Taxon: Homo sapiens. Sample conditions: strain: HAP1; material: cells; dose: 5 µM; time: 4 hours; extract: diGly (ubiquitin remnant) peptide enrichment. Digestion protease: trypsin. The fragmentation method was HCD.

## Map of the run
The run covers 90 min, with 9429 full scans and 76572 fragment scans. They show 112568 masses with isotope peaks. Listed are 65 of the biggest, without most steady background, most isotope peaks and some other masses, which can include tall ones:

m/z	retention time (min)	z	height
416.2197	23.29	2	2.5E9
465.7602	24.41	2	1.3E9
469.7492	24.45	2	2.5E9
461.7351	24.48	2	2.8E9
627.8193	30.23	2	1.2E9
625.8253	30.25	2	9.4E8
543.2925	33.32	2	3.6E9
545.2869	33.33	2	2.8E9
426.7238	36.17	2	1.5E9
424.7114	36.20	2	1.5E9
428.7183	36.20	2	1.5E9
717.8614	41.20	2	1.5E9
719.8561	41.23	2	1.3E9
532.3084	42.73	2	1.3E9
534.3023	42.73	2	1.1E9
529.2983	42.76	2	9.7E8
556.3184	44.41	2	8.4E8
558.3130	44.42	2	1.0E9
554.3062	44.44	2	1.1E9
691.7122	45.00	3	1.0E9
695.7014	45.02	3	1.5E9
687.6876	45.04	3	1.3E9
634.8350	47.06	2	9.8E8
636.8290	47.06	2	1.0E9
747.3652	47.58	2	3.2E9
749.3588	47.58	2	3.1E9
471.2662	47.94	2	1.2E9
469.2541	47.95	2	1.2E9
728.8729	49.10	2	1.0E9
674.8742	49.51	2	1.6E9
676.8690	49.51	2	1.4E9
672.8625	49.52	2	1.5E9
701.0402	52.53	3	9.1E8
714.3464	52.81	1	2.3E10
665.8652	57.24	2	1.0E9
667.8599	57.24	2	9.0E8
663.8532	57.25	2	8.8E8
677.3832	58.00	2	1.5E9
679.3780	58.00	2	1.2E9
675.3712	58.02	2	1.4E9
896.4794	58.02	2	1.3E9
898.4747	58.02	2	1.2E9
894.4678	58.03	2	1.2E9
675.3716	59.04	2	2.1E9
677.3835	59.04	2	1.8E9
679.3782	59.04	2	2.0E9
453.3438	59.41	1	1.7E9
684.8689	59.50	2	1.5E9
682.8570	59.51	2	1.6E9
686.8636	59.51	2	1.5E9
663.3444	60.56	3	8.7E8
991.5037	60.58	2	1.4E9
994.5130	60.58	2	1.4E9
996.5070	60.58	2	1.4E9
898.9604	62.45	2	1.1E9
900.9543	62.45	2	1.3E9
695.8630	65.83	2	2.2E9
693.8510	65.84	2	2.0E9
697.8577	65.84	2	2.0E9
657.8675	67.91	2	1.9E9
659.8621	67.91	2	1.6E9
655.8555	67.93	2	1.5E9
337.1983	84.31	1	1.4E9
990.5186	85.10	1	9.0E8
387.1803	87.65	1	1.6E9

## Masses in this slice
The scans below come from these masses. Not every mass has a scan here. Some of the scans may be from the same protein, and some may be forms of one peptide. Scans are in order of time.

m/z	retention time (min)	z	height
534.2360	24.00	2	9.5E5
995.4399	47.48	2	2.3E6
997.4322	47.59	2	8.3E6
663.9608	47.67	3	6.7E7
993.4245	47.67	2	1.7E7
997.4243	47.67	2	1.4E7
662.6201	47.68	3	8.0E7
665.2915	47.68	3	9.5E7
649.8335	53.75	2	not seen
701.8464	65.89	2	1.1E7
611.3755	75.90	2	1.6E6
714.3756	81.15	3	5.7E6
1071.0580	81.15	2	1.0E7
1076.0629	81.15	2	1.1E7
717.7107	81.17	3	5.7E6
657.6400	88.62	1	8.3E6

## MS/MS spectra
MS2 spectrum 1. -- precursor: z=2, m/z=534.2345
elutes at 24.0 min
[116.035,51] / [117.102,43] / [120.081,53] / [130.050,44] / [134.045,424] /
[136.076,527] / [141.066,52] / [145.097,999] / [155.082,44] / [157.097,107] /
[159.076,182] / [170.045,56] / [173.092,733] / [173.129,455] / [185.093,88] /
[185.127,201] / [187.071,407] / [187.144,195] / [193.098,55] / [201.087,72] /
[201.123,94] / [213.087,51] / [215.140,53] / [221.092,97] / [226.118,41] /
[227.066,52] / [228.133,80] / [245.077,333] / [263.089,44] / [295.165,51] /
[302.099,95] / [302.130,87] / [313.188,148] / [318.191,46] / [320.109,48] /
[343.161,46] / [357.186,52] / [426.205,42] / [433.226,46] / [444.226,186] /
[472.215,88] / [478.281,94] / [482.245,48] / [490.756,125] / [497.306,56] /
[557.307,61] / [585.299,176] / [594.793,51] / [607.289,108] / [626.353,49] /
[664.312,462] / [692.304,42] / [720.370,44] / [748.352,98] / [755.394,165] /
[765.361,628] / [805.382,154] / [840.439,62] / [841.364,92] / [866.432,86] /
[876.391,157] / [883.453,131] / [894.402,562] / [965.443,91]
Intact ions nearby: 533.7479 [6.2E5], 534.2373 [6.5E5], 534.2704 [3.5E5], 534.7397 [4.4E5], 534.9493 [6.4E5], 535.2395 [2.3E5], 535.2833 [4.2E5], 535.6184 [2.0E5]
Ion assignments: y1 = 134.045, y2 = 263.089, y3 = 320.109, b2 = 357.186, b3 = 472.215, b4 = 585.299, b5 = 748.352, b6 = 805.382, y1-H2O = 116.035, y2-H2O = 245.077, y3-H2O = 302.099, a3 = 444.226, a4 = 557.307, a5 = 720.370, internal NDI = 343.161, Y immonium = 136.076
Top hit: K[GG]NDIYGED
Chance of being right: 99%

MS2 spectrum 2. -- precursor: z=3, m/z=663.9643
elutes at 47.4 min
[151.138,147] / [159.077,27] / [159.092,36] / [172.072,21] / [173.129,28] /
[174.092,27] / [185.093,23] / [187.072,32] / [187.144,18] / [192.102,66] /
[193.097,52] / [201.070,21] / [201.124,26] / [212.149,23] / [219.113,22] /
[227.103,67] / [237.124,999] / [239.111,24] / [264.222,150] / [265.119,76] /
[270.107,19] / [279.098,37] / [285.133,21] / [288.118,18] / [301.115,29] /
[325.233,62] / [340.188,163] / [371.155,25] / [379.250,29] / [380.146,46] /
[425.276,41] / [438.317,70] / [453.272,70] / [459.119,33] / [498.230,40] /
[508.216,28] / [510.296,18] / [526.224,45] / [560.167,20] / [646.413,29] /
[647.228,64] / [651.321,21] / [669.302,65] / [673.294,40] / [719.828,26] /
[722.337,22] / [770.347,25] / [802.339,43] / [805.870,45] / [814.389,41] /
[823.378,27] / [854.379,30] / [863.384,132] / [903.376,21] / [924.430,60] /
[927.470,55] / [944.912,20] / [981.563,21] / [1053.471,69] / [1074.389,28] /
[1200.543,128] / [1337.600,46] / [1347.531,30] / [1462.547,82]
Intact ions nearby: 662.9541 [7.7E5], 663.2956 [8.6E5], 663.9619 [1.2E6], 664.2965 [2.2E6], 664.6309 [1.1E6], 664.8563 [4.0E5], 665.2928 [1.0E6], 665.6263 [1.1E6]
Ion assignments: y1 = 151.138, y2 = 264.222, y3 = 379.250, y5 = 722.337, y6 = 823.378, y7 = 924.430, y8 = 1053.471, y9 = 1200.543, y10 = 1337.600, y10(2+) = 669.302, y11(2+) = 719.828, y12(2+) = 770.347, y13(2+) = 805.870, y14(2+) = 863.384, y15(2+) = 944.912, b2 = 265.119, b3 = 380.146, y14-H2O(2+) = 854.379, a2 = 237.124, internal DA-CO = 159.077, internal DA = 187.072, internal DAT-H2O = 270.107, internal YD = 279.098, internal HF = 285.133, internal DAT = 288.118, internal C[+125.0477]DD = 459.119, internal TC[+125.0477]DD = 560.167
Top hit: TYDATTHFETTC[+125.0477]DDIK[+4.0251]
Chance of being right: 90%

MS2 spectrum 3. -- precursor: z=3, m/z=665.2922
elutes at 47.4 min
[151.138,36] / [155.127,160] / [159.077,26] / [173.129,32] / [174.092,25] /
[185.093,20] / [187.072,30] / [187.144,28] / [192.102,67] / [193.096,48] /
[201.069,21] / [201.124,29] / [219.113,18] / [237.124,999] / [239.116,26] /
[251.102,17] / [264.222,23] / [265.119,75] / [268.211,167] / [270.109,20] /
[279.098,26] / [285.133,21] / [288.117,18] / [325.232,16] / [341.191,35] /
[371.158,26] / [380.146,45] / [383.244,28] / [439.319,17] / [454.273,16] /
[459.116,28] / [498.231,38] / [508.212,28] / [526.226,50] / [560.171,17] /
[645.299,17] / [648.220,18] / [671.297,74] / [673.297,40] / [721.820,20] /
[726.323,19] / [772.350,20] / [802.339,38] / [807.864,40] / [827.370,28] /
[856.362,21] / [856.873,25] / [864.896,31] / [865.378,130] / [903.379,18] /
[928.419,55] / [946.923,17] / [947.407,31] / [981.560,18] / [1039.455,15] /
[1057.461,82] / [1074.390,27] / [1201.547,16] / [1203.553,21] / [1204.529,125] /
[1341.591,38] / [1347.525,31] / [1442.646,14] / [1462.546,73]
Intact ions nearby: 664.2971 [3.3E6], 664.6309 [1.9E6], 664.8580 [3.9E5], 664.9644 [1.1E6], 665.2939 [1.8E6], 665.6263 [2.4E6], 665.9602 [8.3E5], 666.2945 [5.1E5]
Compared with scan 2, this peptide measures about 3.98 Da heavier. The peaks in common include scan 2's b2 and b3. Shifted by that mass: scan 2's y1 to 155.127, y2 to 268.211, y5 to 726.323, y6 to 827.370, y7 to 928.419.
Ion assignments: y1 = 155.127, y2 = 268.211, y5 = 726.323, y6 = 827.370, y7 = 928.419, y8 = 1057.461, y9 = 1204.529, y10 = 1341.591, y10(2+) = 671.297, y11 = 1442.646, y11(2+) = 721.820, y12(2+) = 772.350, y13(2+) = 807.864, y14(2+) = 865.378, b2 = 265.119, b3 = 380.146, y8-H2O = 1039.455, y14-NH3(2+) = 856.873, a2 = 237.124, internal DA-CO = 159.077, internal DA = 187.072, internal TH = 239.116, internal YD-CO = 251.102, internal DAT-H2O = 270.109, internal YD = 279.098, internal HF = 285.133, internal DAT = 288.117, internal C[+125.0477]DD = 459.116, internal TC[+125.0477]DD = 560.171
Top hit: TYDATTHFETTC[+125.0477]DDIK[+8.0142]
Chance of being right: 90%

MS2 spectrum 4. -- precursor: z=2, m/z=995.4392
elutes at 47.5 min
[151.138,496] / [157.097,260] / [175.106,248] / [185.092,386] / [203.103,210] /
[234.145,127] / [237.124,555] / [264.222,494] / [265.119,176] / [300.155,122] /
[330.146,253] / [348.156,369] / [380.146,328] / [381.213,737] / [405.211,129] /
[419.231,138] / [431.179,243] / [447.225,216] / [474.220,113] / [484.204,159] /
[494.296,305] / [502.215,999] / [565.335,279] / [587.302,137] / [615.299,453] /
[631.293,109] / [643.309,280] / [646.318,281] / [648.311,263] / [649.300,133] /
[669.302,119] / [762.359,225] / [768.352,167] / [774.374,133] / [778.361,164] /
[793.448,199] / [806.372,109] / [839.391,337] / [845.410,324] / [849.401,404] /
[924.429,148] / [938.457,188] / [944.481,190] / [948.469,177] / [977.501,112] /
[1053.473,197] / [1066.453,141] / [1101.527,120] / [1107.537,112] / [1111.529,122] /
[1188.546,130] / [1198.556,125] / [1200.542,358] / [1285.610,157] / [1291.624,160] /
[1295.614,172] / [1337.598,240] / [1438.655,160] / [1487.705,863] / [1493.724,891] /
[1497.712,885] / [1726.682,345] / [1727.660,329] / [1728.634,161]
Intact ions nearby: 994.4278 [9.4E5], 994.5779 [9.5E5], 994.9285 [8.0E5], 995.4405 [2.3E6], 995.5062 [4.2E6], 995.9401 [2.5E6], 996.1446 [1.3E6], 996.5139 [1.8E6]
Same neutral mass as scan 2, at another charge and at about the same time. Shared peaks include that scan's b3, y1, y2, y7, y8, y9, y10 and y10(2+).
Ion assignments: y1 = 151.138, y2 = 264.222, y7 = 924.429, y8 = 1053.473, y9 = 1200.542, y10 = 1337.598, y10(2+) = 669.302, y11 = 1438.655, b2 = 265.119, b3 = 380.146, b9 = 1066.453, a2 = 237.124
Top hit: TYDATTHFETTC[+125.0477]DDIK[+4.0251]
Chance of being right: 90%

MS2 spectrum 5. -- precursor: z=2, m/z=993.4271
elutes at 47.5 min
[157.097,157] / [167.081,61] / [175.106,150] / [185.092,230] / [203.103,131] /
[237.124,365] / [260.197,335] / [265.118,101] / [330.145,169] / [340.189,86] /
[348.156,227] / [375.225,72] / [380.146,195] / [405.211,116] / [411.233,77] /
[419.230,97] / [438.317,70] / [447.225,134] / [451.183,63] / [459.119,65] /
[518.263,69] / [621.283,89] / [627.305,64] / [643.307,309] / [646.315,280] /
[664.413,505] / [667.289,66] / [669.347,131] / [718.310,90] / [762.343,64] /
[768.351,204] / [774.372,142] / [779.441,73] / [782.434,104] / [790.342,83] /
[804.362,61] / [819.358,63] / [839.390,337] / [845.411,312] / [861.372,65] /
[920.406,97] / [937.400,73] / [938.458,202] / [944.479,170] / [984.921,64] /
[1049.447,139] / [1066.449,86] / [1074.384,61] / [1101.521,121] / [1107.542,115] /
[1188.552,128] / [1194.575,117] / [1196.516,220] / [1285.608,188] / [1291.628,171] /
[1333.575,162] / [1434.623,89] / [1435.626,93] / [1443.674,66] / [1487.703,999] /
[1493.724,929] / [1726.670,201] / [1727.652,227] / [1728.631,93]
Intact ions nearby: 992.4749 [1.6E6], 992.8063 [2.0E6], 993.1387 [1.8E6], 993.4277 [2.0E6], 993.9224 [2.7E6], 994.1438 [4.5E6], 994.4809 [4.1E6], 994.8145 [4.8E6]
Against scan 4, this peptide measures about 4.02 Da lighter. Shared peaks include that scan's b2, b3 and b9. Moved by the same mass: that scan's y2 to 260.197, y7 to 920.406, y8 to 1049.447, y9 to 1196.516, y10 to 1333.575.
Ion assignments: y2 = 260.197, y3 = 375.225, y5 = 718.310, y6 = 819.358, y7 = 920.406, y8 = 1049.447, y9 = 1196.516, y10 = 1333.575, y10(2+) = 667.289, y11 = 1434.623, y14(2+) = 861.372, b2 = 265.118, b3 = 380.146, b4 = 451.183, b7 = 790.342, b8 = 937.400, b9 = 1066.449, b14 = 1726.670, a2 = 237.124, a7 = 762.343, parent-NH3(2+) = 984.921, internal C[+125.0477]DD = 459.119, y11+i = 1435.626
Top hit: TYDATTHFETTC[+125.0477]DDIK
Chance of being right: 90%

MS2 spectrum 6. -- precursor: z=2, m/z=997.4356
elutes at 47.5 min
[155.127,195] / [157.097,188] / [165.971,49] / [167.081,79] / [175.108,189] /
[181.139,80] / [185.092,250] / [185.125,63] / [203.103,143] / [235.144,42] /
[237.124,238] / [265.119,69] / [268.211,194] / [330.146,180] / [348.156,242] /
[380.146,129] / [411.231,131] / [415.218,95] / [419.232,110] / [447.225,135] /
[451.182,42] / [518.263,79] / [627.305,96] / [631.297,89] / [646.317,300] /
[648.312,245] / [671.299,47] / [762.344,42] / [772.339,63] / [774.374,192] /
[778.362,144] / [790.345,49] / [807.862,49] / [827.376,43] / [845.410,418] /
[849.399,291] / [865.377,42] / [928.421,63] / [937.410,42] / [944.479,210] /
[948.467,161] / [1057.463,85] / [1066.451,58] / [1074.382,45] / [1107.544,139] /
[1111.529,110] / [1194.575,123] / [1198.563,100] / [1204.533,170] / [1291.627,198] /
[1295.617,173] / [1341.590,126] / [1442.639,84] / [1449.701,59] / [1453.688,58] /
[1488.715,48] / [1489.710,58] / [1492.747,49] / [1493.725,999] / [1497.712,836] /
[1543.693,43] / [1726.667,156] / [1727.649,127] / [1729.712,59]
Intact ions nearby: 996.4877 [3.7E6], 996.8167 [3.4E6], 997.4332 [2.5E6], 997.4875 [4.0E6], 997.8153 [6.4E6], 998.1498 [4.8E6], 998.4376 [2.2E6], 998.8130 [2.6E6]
The same neutral mass as scan 3, at another charge and at about the same time. Recurring here: scan 3's y8, y9, y10, y10(2+), y11, y12(2+), y13(2+) and y14(2+).
Ion assignments: y1 = 155.127, y2 = 268.211, y6 = 827.376, y7 = 928.421, y8 = 1057.463, y9 = 1204.533, y10 = 1341.590, y10(2+) = 671.299, y11 = 1442.639, y12 = 1543.693, y12(2+) = 772.339, y13(2+) = 807.862, y14(2+) = 865.377, b2 = 265.119, b3 = 380.146, b4 = 451.182, b7 = 790.345, b8 = 937.410, b9 = 1066.451, b14 = 1726.667, a2 = 237.124, a7 = 762.344
Top hit: TYDATTHFETTC[+125.0477]DDIK[+8.0142]
Chance of being right: 90%

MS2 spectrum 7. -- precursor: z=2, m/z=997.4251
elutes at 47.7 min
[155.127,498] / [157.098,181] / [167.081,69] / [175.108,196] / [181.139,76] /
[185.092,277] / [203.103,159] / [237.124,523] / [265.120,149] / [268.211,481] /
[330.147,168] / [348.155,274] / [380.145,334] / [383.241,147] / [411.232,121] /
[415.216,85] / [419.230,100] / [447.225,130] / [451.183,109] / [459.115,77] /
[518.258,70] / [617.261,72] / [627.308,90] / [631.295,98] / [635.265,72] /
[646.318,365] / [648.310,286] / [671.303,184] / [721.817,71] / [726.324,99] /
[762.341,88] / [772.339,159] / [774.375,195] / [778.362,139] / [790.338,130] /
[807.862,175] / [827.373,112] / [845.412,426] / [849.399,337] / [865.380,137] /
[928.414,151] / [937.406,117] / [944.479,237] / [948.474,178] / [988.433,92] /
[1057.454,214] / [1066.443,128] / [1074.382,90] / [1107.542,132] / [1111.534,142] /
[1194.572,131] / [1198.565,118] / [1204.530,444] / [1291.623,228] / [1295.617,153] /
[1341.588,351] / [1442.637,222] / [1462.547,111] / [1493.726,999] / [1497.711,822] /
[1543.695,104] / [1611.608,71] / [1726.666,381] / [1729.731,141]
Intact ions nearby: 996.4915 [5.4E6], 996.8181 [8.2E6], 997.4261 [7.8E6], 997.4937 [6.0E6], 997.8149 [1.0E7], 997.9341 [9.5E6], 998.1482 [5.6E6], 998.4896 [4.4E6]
Same neutral mass as scan 3, at another charge and at about the same time. Shared peaks include scan 3's y9, y10, y10(2+), y11, y11(2+), y12(2+), y13(2+) and y14(2+).
Ion assignments: y1 = 155.127, y2 = 268.211, y3 = 383.241, y5 = 726.324, y6 = 827.373, y7 = 928.414, y8 = 1057.454, y9 = 1204.530, y10 = 1341.588, y10(2+) = 671.303, y11 = 1442.637, y11(2+) = 721.817, y12 = 1543.695, y12(2+) = 772.339, y13(2+) = 807.862, y14 = 1729.731, y14(2+) = 865.380, b2 = 265.120, b3 = 380.145, b4 = 451.183, b7 = 790.338, b8 = 937.406, b9 = 1066.443, b13 = 1611.608, b14 = 1726.666, b6-H2O = 635.265, a2 = 237.124, a7 = 762.341, parent-H2O(2+) = 988.433, internal TT-CO = 175.108, internal TT-H2O = 185.092, internal TT = 203.103, internal C[+125.0477]DD = 459.115
Top hit: TYDATTHFETTC[+125.0477]DDIK[+8.0142]
Chance of being right: 90%

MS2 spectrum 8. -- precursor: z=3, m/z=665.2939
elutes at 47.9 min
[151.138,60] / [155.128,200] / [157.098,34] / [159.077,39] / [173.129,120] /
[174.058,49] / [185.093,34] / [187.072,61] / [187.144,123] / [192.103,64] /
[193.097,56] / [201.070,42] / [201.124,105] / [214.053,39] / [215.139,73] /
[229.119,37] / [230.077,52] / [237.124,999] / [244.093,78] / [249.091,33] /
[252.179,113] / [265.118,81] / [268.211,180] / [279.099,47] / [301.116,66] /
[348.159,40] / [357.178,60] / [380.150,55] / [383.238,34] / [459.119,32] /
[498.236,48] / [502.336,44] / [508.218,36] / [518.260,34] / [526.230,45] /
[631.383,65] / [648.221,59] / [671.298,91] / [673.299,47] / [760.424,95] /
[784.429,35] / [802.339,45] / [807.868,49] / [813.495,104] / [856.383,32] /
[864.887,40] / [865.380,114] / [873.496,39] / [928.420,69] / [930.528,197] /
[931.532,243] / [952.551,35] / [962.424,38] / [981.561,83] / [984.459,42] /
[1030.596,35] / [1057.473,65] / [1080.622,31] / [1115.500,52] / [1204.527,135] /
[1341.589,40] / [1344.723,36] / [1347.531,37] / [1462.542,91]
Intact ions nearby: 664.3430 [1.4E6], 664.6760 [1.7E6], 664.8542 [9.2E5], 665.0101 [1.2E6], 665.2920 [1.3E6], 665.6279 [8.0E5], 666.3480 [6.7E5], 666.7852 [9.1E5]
The same neutral mass as scan 6, in a different charge state and at about the same time. Shared peaks include scan 6's y2, y7, y8, y9, y10, y10(2+), y13(2+) and y14(2+).
Ion assignments: y1 = 155.128, y2 = 268.211, y3 = 383.238, y7 = 928.420, y8 = 1057.473, y9 = 1204.527, y10 = 1341.589, y10(2+) = 671.298, y13(2+) = 807.868, y14(2+) = 865.380, b2 = 265.118, b3 = 380.150, y14-H2O(2+) = 856.383, a2 = 237.124, internal DA-CO = 159.077, internal DA = 187.072, internal DI-CO = 201.124, internal DI = 229.119, internal YD = 279.099, internal C[+125.0477]DD = 459.119
Top hit: TYDATTHFETTC[+125.0477]DDIK[+8.0142]
Chance of being right: 90%

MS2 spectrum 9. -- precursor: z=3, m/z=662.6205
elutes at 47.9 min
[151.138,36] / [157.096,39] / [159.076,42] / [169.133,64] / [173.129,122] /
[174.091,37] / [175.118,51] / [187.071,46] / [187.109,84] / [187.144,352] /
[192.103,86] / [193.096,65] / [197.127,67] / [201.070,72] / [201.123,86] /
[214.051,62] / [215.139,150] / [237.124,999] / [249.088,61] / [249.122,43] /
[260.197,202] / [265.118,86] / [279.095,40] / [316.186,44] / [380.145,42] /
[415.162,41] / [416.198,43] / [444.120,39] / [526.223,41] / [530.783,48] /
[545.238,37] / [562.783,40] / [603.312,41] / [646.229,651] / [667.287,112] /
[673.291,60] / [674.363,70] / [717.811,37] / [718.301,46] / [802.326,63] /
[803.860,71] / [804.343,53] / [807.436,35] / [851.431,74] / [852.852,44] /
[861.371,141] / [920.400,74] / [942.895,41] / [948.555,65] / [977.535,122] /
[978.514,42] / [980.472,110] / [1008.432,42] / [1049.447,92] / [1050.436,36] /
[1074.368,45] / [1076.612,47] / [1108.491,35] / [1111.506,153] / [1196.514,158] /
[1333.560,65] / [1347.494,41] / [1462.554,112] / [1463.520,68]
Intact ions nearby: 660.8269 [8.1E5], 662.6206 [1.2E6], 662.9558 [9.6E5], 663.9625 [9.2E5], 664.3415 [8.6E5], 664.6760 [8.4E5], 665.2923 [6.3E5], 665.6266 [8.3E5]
The same neutral mass as scan 5, at another charge and at about the same time. The peaks in common include that scan's y2, y5, y7, y8, y9, y10, y10(2+) and y14(2+).
Ion assignments: y2 = 260.197, y5 = 718.301, y7 = 920.400, y8 = 1049.447, y9 = 1196.514, y10 = 1333.560, y10(2+) = 667.287, y11(2+) = 717.811, y13(2+) = 803.860, y14(2+) = 861.371, y15(2+) = 942.895, b2 = 265.118, b3 = 380.145, y6-NH3 = 802.326, y14-NH3(2+) = 852.852, a2 = 237.124
Top hit: TYDATTHFETTC[+125.0477]DDIK
Chance of being right: 90%

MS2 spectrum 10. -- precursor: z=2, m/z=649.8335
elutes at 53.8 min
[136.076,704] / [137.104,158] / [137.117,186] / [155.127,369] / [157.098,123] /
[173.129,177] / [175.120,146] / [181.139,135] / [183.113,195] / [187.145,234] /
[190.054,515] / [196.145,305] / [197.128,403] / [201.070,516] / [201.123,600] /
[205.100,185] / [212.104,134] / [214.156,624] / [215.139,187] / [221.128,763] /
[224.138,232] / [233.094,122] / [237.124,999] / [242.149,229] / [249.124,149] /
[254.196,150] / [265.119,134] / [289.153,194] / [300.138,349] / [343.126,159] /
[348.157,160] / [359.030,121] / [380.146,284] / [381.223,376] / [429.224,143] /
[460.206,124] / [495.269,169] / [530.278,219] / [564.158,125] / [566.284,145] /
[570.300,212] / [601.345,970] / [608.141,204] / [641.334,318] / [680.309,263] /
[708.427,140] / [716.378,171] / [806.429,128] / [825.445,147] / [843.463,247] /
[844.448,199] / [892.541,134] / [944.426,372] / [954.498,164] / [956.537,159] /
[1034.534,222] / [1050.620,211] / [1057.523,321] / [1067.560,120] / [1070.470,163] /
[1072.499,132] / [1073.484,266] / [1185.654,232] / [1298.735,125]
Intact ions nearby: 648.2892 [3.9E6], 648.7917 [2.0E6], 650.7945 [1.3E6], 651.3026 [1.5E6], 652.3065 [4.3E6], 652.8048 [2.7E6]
Ion assignments: y1 = 155.127, y2 = 254.196, y5 = 601.345, y6 = 716.378, y7 = 944.426, y8 = 1057.523, b2 = 242.149, y1-H2O = 137.117, b2-H2O = 224.138, b5-H2O = 680.309, a2 = 214.156, internal PSY = 348.157, Y immonium = 136.076
Top hit: QLIC[+125.0477]DPSYVK[+8.0142]
Chance of being right: 85%

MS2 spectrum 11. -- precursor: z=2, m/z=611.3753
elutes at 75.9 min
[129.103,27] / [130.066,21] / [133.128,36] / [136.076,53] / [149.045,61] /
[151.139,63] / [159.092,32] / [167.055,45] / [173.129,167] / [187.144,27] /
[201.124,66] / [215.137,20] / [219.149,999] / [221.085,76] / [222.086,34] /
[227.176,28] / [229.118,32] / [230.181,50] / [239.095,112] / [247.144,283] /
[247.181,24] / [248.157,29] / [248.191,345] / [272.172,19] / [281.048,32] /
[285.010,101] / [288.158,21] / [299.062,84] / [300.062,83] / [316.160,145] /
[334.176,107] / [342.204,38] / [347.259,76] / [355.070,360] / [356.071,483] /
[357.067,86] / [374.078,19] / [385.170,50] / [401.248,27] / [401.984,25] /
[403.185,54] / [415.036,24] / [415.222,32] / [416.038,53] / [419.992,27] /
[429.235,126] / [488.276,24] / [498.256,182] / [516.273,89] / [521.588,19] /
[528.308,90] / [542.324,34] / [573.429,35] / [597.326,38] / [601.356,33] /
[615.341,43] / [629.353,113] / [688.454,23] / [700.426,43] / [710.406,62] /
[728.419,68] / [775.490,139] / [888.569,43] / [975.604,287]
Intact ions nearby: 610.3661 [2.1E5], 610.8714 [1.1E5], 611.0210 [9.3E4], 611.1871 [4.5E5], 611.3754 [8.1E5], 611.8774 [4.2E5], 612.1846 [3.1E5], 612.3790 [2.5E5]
Ion assignments: y1 = 151.139, y2 = 248.191, y3 = 347.259, y5 = 573.429, y6 = 688.454, y7 = 775.490, y8 = 888.569, y9 = 975.604, b2 = 247.144, b3 = 334.176, y1-H2O = 133.128, y2-H2O = 230.181, a2 = 219.149, internal SI-CO = 173.129, internal SI = 201.124, internal LL = 227.176, internal DL = 229.118, internal SIS = 288.158, internal DLL = 342.204, internal SISD = 403.185, internal ISDL = 429.235
Top hit: FVSISDLLVPK[Label:2H(4)]
Chance of being right: 99%

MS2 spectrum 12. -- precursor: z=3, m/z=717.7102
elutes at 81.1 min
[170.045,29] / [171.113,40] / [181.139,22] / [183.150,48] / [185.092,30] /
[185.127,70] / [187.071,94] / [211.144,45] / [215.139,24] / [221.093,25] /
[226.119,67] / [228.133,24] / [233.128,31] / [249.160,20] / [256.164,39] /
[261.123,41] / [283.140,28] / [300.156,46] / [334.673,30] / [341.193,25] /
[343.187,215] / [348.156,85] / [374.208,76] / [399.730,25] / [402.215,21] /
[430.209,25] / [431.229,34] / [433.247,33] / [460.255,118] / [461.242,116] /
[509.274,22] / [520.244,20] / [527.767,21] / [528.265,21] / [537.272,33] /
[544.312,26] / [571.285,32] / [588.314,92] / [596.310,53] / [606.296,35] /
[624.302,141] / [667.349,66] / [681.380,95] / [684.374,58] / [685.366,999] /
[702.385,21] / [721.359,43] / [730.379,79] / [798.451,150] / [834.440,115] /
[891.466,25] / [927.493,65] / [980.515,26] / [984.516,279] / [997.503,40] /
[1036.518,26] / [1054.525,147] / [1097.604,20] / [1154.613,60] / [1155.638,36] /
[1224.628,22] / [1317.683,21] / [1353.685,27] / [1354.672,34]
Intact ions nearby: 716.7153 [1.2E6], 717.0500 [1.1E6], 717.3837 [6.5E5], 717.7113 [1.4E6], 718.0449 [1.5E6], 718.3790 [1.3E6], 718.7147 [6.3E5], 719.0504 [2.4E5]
Ion assignments: y1 = 185.127, y2 = 256.164, y4 = 460.255, y5 = 588.314, y6 = 685.366, y6(2+) = 343.187, y7 = 798.451, y7(2+) = 399.730, y8 = 927.493, y9 = 984.516, y10 = 1097.604, y11 = 1154.613, y12 = 1317.683, b2 = 185.092, b3 = 348.156, b4 = 461.242, b5 = 624.302, b6 = 721.359, b7 = 834.440, b8 = 997.503, b9 = 1054.525, b11 = 1224.628, b12 = 1353.685, y5-NH3 = 571.285, y6-NH3(2+) = 334.673, b5-H2O = 606.296, b9-H2O = 1036.518, a4 = 433.247, a5 = 596.310, internal GL = 171.113, internal PL-CO = 183.150, internal GE = 187.071, internal PL = 211.144, internal YG = 221.093, internal PQ = 226.119, internal GLG = 228.133, internal PY-CO = 233.128, internal PY = 261.123, internal PQG = 283.140, internal LGE = 300.156, internal PYL = 374.208, internal PQGF = 430.209, internal PLYG = 431.229, internal PYLY = 537.272, internal PLYGL = 544.312
Top hit: SPYLYPLYGLGELPQGFAR[Label:13C(6)15N(4)]
Chance of being right: 99%

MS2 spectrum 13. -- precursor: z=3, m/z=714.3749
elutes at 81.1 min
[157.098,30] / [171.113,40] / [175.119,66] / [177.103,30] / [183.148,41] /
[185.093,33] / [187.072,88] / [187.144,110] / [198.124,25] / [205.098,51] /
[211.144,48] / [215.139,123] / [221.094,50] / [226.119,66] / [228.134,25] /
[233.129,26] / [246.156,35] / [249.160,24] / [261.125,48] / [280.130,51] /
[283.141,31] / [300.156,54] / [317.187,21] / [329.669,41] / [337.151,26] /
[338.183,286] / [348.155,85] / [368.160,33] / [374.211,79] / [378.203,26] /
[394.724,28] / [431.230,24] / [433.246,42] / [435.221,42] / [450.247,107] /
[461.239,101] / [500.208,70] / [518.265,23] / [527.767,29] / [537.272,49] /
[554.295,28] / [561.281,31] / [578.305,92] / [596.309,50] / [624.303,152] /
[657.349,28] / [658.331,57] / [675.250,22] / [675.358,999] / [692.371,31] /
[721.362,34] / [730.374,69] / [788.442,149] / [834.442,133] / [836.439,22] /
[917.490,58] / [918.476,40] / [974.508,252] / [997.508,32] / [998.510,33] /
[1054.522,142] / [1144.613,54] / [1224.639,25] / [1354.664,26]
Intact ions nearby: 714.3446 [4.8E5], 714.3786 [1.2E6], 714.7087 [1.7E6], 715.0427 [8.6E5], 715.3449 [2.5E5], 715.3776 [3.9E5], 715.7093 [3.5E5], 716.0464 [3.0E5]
Relative to scan 12, this peptide measures about 10.01 Da lighter. The peaks in common include scan 12's b3, b4, b5, b6, b7, b8, b9 and b11. Shifted by that mass: that scan's y1 to 175.119, y2 to 246.156, y4 to 450.247, y5 to 578.305, y6 to 675.358.
Ion assignments: y1 = 175.119, y2 = 246.156, y4 = 450.247, y5 = 578.305, y6 = 675.358, y6(2+) = 338.183, y7 = 788.442, y7(2+) = 394.724, y8 = 917.490, y9 = 974.508, y11 = 1144.613, b2 = 185.093, b3 = 348.155, b4 = 461.239, b5 = 624.303, b6 = 721.362, b7 = 834.442, b8 = 997.508, b9 = 1054.522, b11 = 1224.639, y5-NH3 = 561.281, y6-NH3 = 658.331, y6-NH3(2+) = 329.669, a2 = 157.098, a4 = 433.246, a5 = 596.309, internal GL = 171.113, internal GF-CO = 177.103, internal PL-CO = 183.148, internal GE = 187.072, internal PQ-CO = 198.124, internal GF = 205.098, internal PL = 211.144, internal YG = 221.094, internal PQ = 226.119, internal GLG = 228.134, internal PY-CO = 233.129, internal PY = 261.125, internal PQG = 283.141, internal LGE = 300.156, internal PYL = 374.211, internal PLYG = 431.230, internal PYLY = 537.272, b8+i = 998.510
Top hit: SPYLYPLYGLGELPQGFAR
Chance of being right: 99%

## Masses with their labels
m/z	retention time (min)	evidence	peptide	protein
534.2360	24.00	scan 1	K[GG]NDIYGED	GDI2
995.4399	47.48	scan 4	TYDATTHFETTC[+125.0477]DDIK[+4.0251]	GDI2
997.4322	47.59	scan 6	TYDATTHFETTC[+125.0477]DDIK[+8.0142]	GDI2
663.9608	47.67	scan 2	TYDATTHFETTC[+125.0477]DDIK[+4.0251]	GDI2
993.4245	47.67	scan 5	TYDATTHFETTC[+125.0477]DDIK	GDI2
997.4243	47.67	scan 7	TYDATTHFETTC[+125.0477]DDIK[+8.0142]	GDI2
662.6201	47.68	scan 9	TYDATTHFETTC[+125.0477]DDIK	GDI2
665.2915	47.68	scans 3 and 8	TYDATTHFETTC[+125.0477]DDIK[+8.0142]	GDI2
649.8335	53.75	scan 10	QLIC[+125.0477]DPSYVK[+8.0142]	GDI2
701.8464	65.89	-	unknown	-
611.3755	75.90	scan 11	FVSISDLLVPK[Label:2H(4)]	GDI2
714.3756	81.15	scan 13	SPYLYPLYGLGELPQGFAR	GDI2 (or a close relative)
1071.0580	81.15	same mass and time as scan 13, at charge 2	SPYLYPLYGLGELPQGFAR	GDI2 (or a close relative)
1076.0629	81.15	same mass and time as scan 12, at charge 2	SPYLYPLYGLGELPQGFAR[Label:13C(6)15N(4)]	GDI2 (or a close relative)
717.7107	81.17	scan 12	SPYLYPLYGLGELPQGFAR[Label:13C(6)15N(4)]	GDI2 (or a close relative)
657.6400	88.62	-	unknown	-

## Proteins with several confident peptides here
- Scans 1, 2, 3, 4, 5, 6, 7, 8, 9, 10, 11, 12 and 13: 5 peptides of Rab GDP dissociation inhibitor beta (GDI2, P50395). These scans cover residues 222-240, 279-288, 380-390, 403-418 and 438-445 of its 445 residues. 1 of the peptides could also come from a close relative.